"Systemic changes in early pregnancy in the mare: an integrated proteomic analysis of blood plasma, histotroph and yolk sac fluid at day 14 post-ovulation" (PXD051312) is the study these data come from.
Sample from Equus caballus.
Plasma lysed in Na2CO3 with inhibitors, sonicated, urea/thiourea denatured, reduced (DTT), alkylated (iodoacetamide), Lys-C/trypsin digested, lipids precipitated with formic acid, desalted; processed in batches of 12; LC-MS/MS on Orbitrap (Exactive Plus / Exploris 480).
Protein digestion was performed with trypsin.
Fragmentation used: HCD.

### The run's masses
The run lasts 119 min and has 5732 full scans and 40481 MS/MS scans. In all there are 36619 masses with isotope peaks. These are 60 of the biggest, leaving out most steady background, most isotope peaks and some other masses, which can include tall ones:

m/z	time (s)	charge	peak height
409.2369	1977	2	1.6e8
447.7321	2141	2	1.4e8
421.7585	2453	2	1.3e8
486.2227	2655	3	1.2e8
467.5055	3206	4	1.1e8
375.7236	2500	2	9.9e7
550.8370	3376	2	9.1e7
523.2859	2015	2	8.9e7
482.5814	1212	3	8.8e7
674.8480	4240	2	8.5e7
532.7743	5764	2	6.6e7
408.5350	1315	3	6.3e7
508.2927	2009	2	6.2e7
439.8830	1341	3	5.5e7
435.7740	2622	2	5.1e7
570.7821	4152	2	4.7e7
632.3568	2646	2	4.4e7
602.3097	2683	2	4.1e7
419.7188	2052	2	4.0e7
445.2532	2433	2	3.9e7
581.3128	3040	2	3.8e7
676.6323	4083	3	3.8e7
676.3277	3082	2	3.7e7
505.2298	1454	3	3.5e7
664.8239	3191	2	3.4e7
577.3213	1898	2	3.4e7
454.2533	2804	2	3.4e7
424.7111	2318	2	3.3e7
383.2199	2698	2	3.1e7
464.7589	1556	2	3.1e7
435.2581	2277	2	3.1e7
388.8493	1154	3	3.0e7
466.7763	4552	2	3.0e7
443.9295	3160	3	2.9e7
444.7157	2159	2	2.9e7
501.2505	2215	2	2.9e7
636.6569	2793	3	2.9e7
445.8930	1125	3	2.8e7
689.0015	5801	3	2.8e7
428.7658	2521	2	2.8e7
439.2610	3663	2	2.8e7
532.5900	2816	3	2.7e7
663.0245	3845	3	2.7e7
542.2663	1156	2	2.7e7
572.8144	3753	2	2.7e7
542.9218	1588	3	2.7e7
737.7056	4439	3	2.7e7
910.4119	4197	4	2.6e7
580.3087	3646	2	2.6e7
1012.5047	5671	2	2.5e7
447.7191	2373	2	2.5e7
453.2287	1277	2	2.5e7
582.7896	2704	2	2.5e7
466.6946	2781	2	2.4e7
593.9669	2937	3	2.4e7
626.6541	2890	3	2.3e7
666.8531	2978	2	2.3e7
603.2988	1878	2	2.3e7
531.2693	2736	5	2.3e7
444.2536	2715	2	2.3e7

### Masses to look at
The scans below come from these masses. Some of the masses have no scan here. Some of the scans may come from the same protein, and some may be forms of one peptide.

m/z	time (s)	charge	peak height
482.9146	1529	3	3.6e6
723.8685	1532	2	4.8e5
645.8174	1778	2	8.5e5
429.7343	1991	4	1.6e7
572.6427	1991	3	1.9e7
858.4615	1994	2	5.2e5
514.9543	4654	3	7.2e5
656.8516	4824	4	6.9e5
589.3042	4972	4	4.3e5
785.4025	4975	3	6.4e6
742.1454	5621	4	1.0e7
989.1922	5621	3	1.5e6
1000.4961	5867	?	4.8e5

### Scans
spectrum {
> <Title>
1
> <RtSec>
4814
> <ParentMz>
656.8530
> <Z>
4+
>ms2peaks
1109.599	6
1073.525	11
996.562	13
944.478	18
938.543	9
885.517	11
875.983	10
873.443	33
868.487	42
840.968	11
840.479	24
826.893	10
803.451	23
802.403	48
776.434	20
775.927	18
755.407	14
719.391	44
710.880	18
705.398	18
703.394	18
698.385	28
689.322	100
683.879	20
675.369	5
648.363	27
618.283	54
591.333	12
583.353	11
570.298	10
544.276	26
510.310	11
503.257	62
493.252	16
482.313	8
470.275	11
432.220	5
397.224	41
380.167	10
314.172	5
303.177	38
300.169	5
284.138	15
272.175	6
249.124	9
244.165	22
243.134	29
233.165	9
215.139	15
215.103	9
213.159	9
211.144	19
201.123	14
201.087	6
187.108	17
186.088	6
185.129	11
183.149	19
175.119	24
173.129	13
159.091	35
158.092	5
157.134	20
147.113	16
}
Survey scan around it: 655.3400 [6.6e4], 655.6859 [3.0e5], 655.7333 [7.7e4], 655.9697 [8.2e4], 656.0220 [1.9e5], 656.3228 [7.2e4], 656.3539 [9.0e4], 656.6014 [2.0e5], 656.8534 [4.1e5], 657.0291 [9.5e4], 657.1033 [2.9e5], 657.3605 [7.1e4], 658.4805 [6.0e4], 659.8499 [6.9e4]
ID: LRAEIDGLKGQNAALEAAIADAEQR isolated at M+1
Match probability: 99%
Other candidates: n/a
Source protein: Keratin, type II cytoskeletal 8 (KRT8, F6WKL7) (or a close relative)
Fragment annotation: internal-AL-CO (157.134), y1-NH3 (158.092), y1 (175.119), internal-AL (185.129), internal-GQ (186.088), internal-AE (201.087), internal-EI-CO (215.139), internal-EI (243.134), y2 (303.177), internal-AEI (314.172), y3 (432.220), b4 (470.275), y4 (503.257), b5 (583.353), b11++ (591.333), y5 (618.283), b12++ (648.363), b13-NH3++ (675.369), b13++ (683.879), y6 (689.322), b6 (698.385), b14-NH3++ (710.880), b14++ (719.391), b7 (755.407), b15++ (775.927), b15++ isotope (776.434), y7 (802.403), b8 (868.487), y8 (873.443), b17++ (875.983), y9 (944.478), y10 (1073.525)

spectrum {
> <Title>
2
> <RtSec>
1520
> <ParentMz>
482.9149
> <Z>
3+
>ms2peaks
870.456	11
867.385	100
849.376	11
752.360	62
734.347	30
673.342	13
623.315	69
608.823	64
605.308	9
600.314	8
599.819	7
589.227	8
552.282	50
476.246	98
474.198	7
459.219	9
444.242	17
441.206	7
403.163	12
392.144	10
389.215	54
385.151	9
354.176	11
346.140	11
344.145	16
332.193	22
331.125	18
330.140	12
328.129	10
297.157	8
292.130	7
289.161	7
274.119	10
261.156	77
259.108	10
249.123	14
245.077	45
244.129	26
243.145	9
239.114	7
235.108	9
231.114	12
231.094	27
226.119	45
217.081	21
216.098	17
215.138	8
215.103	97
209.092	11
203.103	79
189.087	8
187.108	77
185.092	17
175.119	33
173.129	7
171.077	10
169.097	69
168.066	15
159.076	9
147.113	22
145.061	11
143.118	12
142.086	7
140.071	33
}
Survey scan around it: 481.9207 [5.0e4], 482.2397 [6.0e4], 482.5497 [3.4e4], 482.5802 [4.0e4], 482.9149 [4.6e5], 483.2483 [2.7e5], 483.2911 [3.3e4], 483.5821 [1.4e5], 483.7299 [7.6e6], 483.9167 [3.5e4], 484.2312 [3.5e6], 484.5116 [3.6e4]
ID: TEISETNRNINR
Match probability: 99%
Other candidates: n/a
Source protein: Keratin, type II cytoskeletal 8 (KRT8, F6WKL7) (or a close relative)
Fragment annotation: y1 (175.119), a2 (203.103), b2 (231.094), y2 (289.161), y7++ (444.242), y9++ (552.282), y10-H2O++ (599.819), y10-NH3++ (600.314), y10++ (608.823), y11++ (673.342), y7-NH3 (870.456)
Another precursor seems to contribute: VDEFSGANK [z=2] - y1 (147.113), b2 (215.103), y2 (261.156), y3 (332.193), b3 (344.145), y4 (389.215), y5 (476.246), y6 (623.315), y7 (752.360), y8 (867.385)

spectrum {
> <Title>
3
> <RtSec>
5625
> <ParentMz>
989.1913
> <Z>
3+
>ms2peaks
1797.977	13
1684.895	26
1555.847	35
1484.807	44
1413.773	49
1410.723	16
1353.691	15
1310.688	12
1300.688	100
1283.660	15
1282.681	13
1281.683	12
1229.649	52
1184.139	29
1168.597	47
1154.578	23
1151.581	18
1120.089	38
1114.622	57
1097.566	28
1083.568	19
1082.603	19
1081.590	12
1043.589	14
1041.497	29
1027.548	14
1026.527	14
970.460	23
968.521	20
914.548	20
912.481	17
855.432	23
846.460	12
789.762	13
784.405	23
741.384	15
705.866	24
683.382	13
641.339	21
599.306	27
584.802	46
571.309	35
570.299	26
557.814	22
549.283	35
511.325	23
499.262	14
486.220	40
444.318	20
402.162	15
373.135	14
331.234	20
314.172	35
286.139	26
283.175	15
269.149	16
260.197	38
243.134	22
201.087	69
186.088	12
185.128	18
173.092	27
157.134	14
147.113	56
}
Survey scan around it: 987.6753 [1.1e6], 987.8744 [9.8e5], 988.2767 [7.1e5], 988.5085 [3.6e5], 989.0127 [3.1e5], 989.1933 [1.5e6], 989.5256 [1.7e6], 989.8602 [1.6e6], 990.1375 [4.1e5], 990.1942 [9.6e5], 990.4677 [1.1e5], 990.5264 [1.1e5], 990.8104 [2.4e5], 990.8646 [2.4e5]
ID: AEIDGLKGQNAALEAAIADAEQRGELAIK
Match probability: 99%
Other candidates: n/a
Source protein: Keratin, type II cytoskeletal 8 (KRT8, F6WKL7) (or a close relative)
Fragment annotation: y1 (147.113), internal-AL-CO (157.134), a2 (173.092), internal-AL (185.128), internal-GQ (186.088), b2 (201.087), internal-EI (243.134), y2 (260.197), internal-IDG (286.139), b3 (314.172), y3 (331.234), y4 (444.318), b5 (486.220), b11++ (549.283), y10++ (557.814), a6 (571.309), b12++ (584.802), b6 (599.306), b13++ (641.339), b14++ (705.866), b15++ (741.384), b9 (912.481), y8 (914.548), b10 (1026.527), y20++ (1027.548), y9 (1043.589), b11 (1097.566), y10 (1114.622), y22++ (1120.089), b12-NH3 (1151.581), b12 (1168.597), y23++ (1184.139), y11 (1229.649), b13 (1281.683), y12-H2O (1282.681), y12-NH3 (1283.660), y12 (1300.688), b27++ (1353.691), b14 (1410.723), y13 (1413.773), y14 (1484.807), y15 (1555.847), y16 (1684.895), y17 (1797.977)

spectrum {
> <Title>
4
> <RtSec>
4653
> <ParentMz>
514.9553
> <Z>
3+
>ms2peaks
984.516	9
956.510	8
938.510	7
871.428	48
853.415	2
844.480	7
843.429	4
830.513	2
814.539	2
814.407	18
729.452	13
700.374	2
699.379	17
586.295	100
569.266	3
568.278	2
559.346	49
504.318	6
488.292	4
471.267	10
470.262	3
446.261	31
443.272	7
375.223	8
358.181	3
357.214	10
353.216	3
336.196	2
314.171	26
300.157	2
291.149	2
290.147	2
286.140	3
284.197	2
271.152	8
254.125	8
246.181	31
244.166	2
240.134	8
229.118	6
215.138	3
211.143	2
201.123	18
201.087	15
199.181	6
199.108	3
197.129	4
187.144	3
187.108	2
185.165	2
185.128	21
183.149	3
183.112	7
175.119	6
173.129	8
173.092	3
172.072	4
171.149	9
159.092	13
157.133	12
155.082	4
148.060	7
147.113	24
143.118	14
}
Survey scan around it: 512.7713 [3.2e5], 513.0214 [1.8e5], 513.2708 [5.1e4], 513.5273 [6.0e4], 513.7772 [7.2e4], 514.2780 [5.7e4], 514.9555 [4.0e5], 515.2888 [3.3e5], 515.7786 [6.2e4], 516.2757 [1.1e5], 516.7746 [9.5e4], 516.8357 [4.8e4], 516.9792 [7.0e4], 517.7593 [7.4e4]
ID: NRSLDLDGIIAEVK
Match probability: 99%
Other candidates: n/a
Source protein: Keratin, type II cytoskeletal 8 (KRT8, F6WKL7) (or a close relative)
Fragment annotation: y1 (147.113), internal-IA-CO (157.133), internal-AE-CO (173.092), internal-SL-CO (173.129), internal-SL-H2O (183.112), internal-IA (185.128), internal-AE (201.087), internal-SL (201.123), internal-LD (229.118), y2 (246.181), b2-NH3 (254.125), b2 (271.152), internal-GII (284.197), internal-LDG (286.140), internal-AEV (300.157), internal-IAE (314.171), y3-H2O (357.214), b3 (358.181), y3 (375.223), a4 (443.272), y4 (446.261), b4 (471.267), y5 (559.346), b5-NH3 (569.266), b5 (586.295), b6 (699.379), y7 (729.452), b7 (814.407), a8 (843.429), y8 (844.480), b8-H2O (853.415), b8 (871.428), a9 (956.510), b9 (984.516)

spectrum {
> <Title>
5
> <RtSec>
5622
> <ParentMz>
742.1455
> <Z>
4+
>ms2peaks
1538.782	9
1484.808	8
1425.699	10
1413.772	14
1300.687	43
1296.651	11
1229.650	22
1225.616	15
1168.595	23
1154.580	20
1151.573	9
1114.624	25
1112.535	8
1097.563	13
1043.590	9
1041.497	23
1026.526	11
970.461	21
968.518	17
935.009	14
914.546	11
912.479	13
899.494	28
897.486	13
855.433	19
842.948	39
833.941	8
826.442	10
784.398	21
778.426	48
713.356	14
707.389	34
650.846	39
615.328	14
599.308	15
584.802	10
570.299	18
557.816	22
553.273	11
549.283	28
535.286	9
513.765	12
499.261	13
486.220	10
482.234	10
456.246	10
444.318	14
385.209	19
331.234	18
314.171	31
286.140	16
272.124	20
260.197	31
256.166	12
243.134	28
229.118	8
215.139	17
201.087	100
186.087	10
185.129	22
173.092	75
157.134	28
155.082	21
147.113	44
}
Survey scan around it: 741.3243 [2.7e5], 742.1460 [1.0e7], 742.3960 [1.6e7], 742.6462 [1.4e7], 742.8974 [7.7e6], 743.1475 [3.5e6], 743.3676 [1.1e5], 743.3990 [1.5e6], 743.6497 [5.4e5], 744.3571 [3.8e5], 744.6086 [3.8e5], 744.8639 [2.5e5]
Same neutral mass as scan 3, at another charge and at about the same time. Recurring here: that scan's y8, y9, y10, y10++, y11, y12, y13 and y14.
ID: AEIDGLKGQNAALEAAIADAEQRGELAIK
Match probability: 99%
Other candidates: n/a
Source protein: Keratin, type II cytoskeletal 8 (KRT8, F6WKL7) (or a close relative)
Fragment annotation: y1 (147.113), internal-AL-CO (157.134), a2 (173.092), internal-AL (185.129), internal-GQ (186.087), b2 (201.087), internal-EI-CO (215.139), internal-ID (229.118), internal-EI (243.134), internal-AAL (256.166), y2 (260.197), internal-EAA (272.124), internal-IDG (286.140), b3 (314.171), y3 (331.234), internal-AALE (385.209), y4 (444.318), b5 (486.220), b10++ (513.765), b11++ (549.283), y10++ (557.816), b12++ (584.802), b6 (599.308), y11++ (615.328), y12++ (650.846), y13++ (707.389), y15++ (778.426), y16-H2O++ (833.941), y16++ (842.948), y17++ (899.494), b9 (912.479), y8 (914.546), y18++ (935.009), b10 (1026.526), y9 (1043.590), b11 (1097.563), y10 (1114.624), b12-NH3 (1151.573), b12 (1168.595), y11 (1229.650), y12 (1300.687), y13 (1413.772), y14 (1484.808)

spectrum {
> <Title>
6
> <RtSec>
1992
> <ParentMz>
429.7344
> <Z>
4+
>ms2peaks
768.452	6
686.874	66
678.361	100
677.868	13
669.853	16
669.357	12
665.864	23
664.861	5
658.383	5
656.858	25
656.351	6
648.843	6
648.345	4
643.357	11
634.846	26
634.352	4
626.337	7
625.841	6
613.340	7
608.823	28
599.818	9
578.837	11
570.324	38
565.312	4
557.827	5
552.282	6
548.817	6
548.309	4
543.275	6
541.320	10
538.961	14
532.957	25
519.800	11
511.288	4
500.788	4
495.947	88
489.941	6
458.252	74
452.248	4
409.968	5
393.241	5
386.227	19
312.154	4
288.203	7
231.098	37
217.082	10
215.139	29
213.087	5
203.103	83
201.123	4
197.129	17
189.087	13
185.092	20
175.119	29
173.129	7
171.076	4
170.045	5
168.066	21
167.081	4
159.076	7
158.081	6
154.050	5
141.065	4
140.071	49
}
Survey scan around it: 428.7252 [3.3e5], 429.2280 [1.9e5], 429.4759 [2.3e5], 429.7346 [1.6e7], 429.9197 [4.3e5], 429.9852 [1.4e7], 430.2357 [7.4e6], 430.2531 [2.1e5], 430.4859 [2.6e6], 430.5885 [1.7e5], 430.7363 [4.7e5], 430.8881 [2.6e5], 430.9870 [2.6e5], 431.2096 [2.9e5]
Against scan 2, the neutral mass is about 269.19 Da heavier. The peaks in common include that scan's b2 and y1. Moved by the same mass, divided by the ion's charge: scan 2's y7++ to 578.837 (y9++ here), y9++ to 686.874 (y11++ here).
ID: TEISETNRNINRLR
Match probability: 99%
Other candidates: n/a
Source protein: Keratin, type II cytoskeletal 8 (KRT8, F6WKL7) (or a close relative)
Fragment annotation: internal-IS-CO (173.129), y1 (175.119), internal-SE-CO (189.087), internal-IS (201.123), a2 (203.103), b2-H2O (213.087), internal-SE (217.082), b2 (231.098), y2 (288.203), y9+++ (386.227), y6++ (393.241), y11+++ (458.252), y12+++ (495.947), y8-NH3++ (519.800), y13+++ (538.961), y4-NH3 (541.320), y9-NH3++ (570.324), y9++ (578.837), y10-H2O++ (634.352), y10-NH3++ (634.846), y10++ (643.357), y11-H2O++ (677.868), y11-NH3++ (678.361), y11++ (686.874), y6-NH3 (768.452)

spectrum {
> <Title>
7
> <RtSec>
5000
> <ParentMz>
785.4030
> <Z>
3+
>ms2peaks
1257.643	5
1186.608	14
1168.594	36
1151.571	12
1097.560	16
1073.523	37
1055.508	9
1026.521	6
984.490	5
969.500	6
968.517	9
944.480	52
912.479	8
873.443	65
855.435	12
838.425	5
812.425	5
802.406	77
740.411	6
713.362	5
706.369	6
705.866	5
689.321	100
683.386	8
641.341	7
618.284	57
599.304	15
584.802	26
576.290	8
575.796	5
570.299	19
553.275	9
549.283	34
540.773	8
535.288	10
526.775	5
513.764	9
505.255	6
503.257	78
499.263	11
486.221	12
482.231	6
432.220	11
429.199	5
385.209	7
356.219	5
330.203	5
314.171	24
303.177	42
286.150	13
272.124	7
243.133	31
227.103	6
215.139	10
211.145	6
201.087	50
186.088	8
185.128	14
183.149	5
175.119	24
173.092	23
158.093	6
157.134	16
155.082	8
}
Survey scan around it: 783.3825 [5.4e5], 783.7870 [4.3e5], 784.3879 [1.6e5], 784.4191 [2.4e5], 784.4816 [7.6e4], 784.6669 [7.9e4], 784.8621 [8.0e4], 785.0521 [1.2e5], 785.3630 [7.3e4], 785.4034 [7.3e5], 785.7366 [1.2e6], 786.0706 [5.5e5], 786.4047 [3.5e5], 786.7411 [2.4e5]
Compared with scan 3, this peptide measures about 611.36 Da lighter. The peaks in common include that scan's b9, b10, b11, b11++, b12, b12++, b13++ and b14++. Moved by the same mass: scan 3's y8 to 303.177 (y2 here), y9 to 432.220 (y3 here), y10 to 503.257 (y4 here), y11 to 618.284 (y5 here), y12 to 689.321 (y6 here).
ID: AEIDGLKGQNAALEAAIADAEQR
Match probability: 99%
Other candidates: n/a
Source protein: Keratin, type II cytoskeletal 8 (KRT8, F6WKL7) (or a close relative)
Fragment annotation: internal-AL-CO (157.134), y1-NH3 (158.093), a2 (173.092), y1 (175.119), internal-AL (185.128), internal-GQ (186.088), b2 (201.087), internal-EI-CO (215.139), internal-EI (243.133), internal-EAA (272.124), y2-NH3 (286.150), y2 (303.177), b3 (314.171), internal-AALE (385.209), b4 (429.199), y3 (432.220), b5 (486.221), y4 (503.257), b10-NH3++ (505.255), b10++ (513.764), b11-NH3++ (540.773), b11++ (549.283), b12-H2O++ (575.796), b12-NH3++ (576.290), b12++ (584.802), b6 (599.304), y5 (618.284), b13++ (641.341), y6 (689.321), b14++ (705.866), b14++ isotope (706.369), y7 (802.406), y8-H2O (855.435), y8 (873.443), b9 (912.479), y9 (944.480), b10 (1026.521), y10-H2O (1055.508), y10 (1073.523), b11 (1097.560), b12-NH3 (1151.571), b12 (1168.594), y11 (1186.608), y12 (1257.643)

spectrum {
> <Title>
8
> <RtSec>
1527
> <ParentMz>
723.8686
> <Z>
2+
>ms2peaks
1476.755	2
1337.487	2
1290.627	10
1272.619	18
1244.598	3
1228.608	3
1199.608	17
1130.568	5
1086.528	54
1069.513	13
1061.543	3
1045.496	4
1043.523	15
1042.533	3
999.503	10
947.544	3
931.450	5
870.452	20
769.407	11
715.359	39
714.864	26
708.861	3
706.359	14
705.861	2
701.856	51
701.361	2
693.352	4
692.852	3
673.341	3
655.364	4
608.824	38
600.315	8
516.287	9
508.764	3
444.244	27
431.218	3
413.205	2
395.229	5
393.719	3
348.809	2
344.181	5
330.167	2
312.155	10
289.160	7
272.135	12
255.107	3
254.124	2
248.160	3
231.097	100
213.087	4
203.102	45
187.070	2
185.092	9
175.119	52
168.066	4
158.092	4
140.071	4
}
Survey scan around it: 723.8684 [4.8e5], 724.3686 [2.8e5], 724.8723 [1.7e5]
Same neutral mass as scan 2, in a different charge state and at about the same time. The peaks in common include that scan's b2, y1, y2, y7++, y10++ and y11++.
ID: TEISETNRNINR
Match probability: 99%
Other candidates: n/a
Source protein: Keratin, type II cytoskeletal 8 (KRT8, F6WKL7) (or a close relative)
Fragment annotation: y1-NH3 (158.092), y1 (175.119), a2 (203.102), b2-H2O (213.087), b2 (231.097), y2-NH3 (272.135), y2 (289.160), internal-EIS-H2O (312.155), internal-EIS (330.167), b3 (344.181), y6++ (393.719), b4-H2O (413.205), b4 (431.218), y7++ (444.244), y8++ (508.764), y4 (516.287), y10-NH3++ (600.315), y10++ (608.824), y5-NH3 (655.364), y11++ (673.341), parent-H2O++ (714.864), parent-NH3++ (715.359), y6-NH3 (769.407), y7-NH3 (870.452), b8 (931.450), y8-NH3 (999.503), b9 (1045.496), y9-NH3 (1086.528), y10-NH3 (1199.608), b11 (1272.619)

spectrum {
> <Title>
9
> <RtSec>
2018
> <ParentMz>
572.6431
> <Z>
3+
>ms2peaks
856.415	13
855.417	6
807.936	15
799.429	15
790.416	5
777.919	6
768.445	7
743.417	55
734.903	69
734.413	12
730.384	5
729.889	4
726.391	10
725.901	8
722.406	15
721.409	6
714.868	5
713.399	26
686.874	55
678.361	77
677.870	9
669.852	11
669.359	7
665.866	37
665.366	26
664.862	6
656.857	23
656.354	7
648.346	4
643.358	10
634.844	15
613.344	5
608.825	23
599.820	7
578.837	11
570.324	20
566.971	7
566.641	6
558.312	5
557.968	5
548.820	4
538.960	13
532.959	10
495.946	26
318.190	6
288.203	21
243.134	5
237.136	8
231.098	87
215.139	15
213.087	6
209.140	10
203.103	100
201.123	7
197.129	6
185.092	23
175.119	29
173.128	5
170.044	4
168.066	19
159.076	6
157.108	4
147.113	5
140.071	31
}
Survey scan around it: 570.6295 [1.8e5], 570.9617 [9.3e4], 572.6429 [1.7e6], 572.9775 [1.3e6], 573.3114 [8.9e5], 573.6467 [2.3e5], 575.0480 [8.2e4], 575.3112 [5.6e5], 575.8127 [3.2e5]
The same neutral mass as scan 6, at another charge and at about the same time. Recurring here: scan 6's b2, y1, y2, y9++, y10++, y11++, y12+++ and y13+++.
ID: TEISETNRNINRLR
Match probability: 99%
Other candidates: n/a
Source protein: Keratin, type II cytoskeletal 8 (KRT8, F6WKL7) (or a close relative)
Fragment annotation: y1-H2O (157.108), internal-IS-CO (173.128), y1 (175.119), internal-IS (201.123), a2 (203.103), b2-H2O (213.087), internal-EI-CO (215.139), b2 (231.098), internal-EI (243.134), y2 (288.203), y12+++ (495.946), y13+++ (538.960), parent-H2O+++ (566.641), parent-NH3+++ (566.971), y9-NH3++ (570.324), y9++ (578.837), y10-NH3++ (634.844), y10++ (643.358), y11-H2O++ (677.870), y11-NH3++ (678.361), y11++ (686.874), b12++ (714.868), y12-H2O++ (734.413), y12-NH3++ (734.903), y12++ (743.417), y6-NH3 (768.445), y13-NH3++ (799.429), y13++ (807.936)

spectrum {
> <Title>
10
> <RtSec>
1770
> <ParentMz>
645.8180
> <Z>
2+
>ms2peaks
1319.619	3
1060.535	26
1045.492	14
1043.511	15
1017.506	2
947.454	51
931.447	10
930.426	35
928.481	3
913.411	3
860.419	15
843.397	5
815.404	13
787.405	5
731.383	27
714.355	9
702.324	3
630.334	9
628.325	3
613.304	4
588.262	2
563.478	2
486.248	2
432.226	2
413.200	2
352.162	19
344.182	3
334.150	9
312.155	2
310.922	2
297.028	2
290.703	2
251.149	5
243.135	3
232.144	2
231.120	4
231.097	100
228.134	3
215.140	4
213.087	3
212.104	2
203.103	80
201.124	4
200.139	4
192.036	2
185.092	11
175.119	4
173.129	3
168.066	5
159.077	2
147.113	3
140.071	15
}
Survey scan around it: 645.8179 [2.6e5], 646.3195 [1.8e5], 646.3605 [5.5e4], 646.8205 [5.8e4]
Compared with scan 8, the neutral mass is about 156.10 Da lighter. The peaks in common include scan 8's b2, b3, b8 and b9.
ID: TEISETNRNIN
Match probability: 99%
Other candidates: n/a
Source protein: Keratin, type II cytoskeletal 8 (KRT8, F6WKL7) (or a close relative)
Fragment annotation: internal-IS-CO (173.129), internal-IS (201.124), a2 (203.103), b2-H2O (213.087), internal-EI-CO (215.140), y2-H2O (228.134), b2 (231.097), internal-EI (243.135), b3 (344.182), b4-H2O (413.200), y5-NH3 (613.304), y5 (630.334), y6-NH3 (714.355), y6 (731.383), y7-NH3 (843.397), y7 (860.419), y8-NH3 (930.426), b8 (931.447), y8 (947.454), y9-NH3 (1043.511), b9 (1045.492), y9 (1060.535)

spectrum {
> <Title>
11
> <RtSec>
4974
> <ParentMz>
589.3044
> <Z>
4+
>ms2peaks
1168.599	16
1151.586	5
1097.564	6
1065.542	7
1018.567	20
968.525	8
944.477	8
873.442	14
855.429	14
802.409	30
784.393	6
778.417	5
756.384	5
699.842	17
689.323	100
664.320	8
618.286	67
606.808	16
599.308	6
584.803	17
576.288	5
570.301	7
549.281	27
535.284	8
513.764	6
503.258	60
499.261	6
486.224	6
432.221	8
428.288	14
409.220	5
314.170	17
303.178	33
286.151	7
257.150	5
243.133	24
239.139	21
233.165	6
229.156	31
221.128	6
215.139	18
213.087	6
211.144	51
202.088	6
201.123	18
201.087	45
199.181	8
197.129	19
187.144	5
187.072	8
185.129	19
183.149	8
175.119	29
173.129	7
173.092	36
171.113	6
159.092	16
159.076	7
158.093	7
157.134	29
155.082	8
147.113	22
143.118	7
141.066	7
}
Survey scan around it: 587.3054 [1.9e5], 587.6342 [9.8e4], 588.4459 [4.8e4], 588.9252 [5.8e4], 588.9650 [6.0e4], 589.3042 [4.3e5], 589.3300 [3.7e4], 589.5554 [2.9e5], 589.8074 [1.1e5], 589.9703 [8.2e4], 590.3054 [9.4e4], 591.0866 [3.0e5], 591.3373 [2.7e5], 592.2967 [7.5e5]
The same neutral mass as scan 7, in a different charge state and at about the same time. Recurring here: scan 7's y2, y3, y4, y5, y6, y7, y8 and y9.
ID: AEIDGLKGQNAALEAAIADAEQR
Match probability: 99%
Other candidates: n/a
Source protein: Keratin, type II cytoskeletal 8 (KRT8, F6WKL7) (or a close relative)
Fragment annotation: internal-GL-CO (143.118), internal-AL-CO (157.134), y1-NH3 (158.093), internal-AD-CO (159.076), internal-GL (171.113), a2 (173.092), y1 (175.119), internal-AL (185.129), internal-AD (187.072), b2 (201.087), b2 isotope (202.088), internal-EI-CO (215.139), internal-EI (243.133), y2-NH3 (286.151), y2 (303.178), b3 (314.170), y3 (432.221), b5 (486.224), y4 (503.258), b10++ (513.764), b11++ (549.281), b12-NH3++ (576.288), b12++ (584.803), b6 (599.308), y5 (618.286), y6 (689.323), y7-H2O (784.393), y7 (802.409), y8-H2O (855.429), y8 (873.442), y9 (944.477), b11 (1097.564), b12 (1168.599)

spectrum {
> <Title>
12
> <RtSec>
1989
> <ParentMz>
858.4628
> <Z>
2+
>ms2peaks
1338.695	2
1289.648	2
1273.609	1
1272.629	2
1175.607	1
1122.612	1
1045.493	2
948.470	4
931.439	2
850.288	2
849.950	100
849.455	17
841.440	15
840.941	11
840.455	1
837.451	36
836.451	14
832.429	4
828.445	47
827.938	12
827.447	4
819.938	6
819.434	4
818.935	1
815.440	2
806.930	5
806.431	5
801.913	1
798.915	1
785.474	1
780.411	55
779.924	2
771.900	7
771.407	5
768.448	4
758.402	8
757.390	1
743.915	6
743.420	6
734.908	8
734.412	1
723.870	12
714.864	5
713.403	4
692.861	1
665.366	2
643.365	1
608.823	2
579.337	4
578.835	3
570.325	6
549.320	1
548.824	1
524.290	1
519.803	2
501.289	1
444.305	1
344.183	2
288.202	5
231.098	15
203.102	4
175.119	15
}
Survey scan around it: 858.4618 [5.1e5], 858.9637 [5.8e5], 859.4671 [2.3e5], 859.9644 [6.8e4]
Same neutral mass as scan 6, at another charge and at about the same time. The peaks in common include that scan's b2, y1, y2, y9++ and y10++.
ID: TEISETNRNINRLR
Match probability: 99%
Other candidates: n/a
Source protein: Keratin, type II cytoskeletal 8 (KRT8, F6WKL7) (or a close relative)
Fragment annotation: y1 (175.119), a2 (203.102), b2 (231.098), y2 (288.202), b3 (344.183), y3 (444.305), y8-NH3++ (519.803), y9-NH3++ (570.325), y9++ (578.835), y9++ isotope (579.337), y10++ (643.365), b12++ (714.864), y12-H2O++ (734.412), y12-NH3++ (734.908), y12++ (743.420), y12++ isotope (743.915), y6-NH3 (768.448), b13++ (771.407), y6 (785.474), parent-H2O++ (849.455), parent-NH3++ (849.950), b8 (931.439), b9 (1045.493), b11 (1272.629)

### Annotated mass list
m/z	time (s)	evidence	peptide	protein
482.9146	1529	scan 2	TEISETNRNINR	KRT8 (or a close relative)
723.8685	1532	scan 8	TEISETNRNINR	KRT8 (or a close relative)
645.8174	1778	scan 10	TEISETNRNIN	KRT8 (or a close relative)
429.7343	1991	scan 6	TEISETNRNINRLR	KRT8 (or a close relative)
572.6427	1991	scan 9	TEISETNRNINRLR	KRT8 (or a close relative)
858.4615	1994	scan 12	TEISETNRNINRLR	KRT8 (or a close relative)
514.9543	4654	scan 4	NRSLDLDGIIAEVK	KRT8 (or a close relative)
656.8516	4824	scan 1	LRAEIDGLKGQNAALEAAIADAEQR isolated at M+1	KRT8 (or a close relative)
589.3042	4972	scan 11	AEIDGLKGQNAALEAAIADAEQR	KRT8 (or a close relative)
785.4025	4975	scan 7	AEIDGLKGQNAALEAAIADAEQR	KRT8 (or a close relative)
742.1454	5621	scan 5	AEIDGLKGQNAALEAAIADAEQRGELAIK	KRT8 (or a close relative)
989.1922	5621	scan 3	AEIDGLKGQNAALEAAIADAEQRGELAIK	KRT8 (or a close relative)
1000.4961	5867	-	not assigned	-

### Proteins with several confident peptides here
- Scans 1, 2, 3, 4, 5, 6, 7, 8, 9, 10, 11 and 12: 7 peptides of Keratin, type II cytoskeletal 8 (KRT8, F6WKL7). These scans cover residues 257-270 and 311-353 of its 492 residues.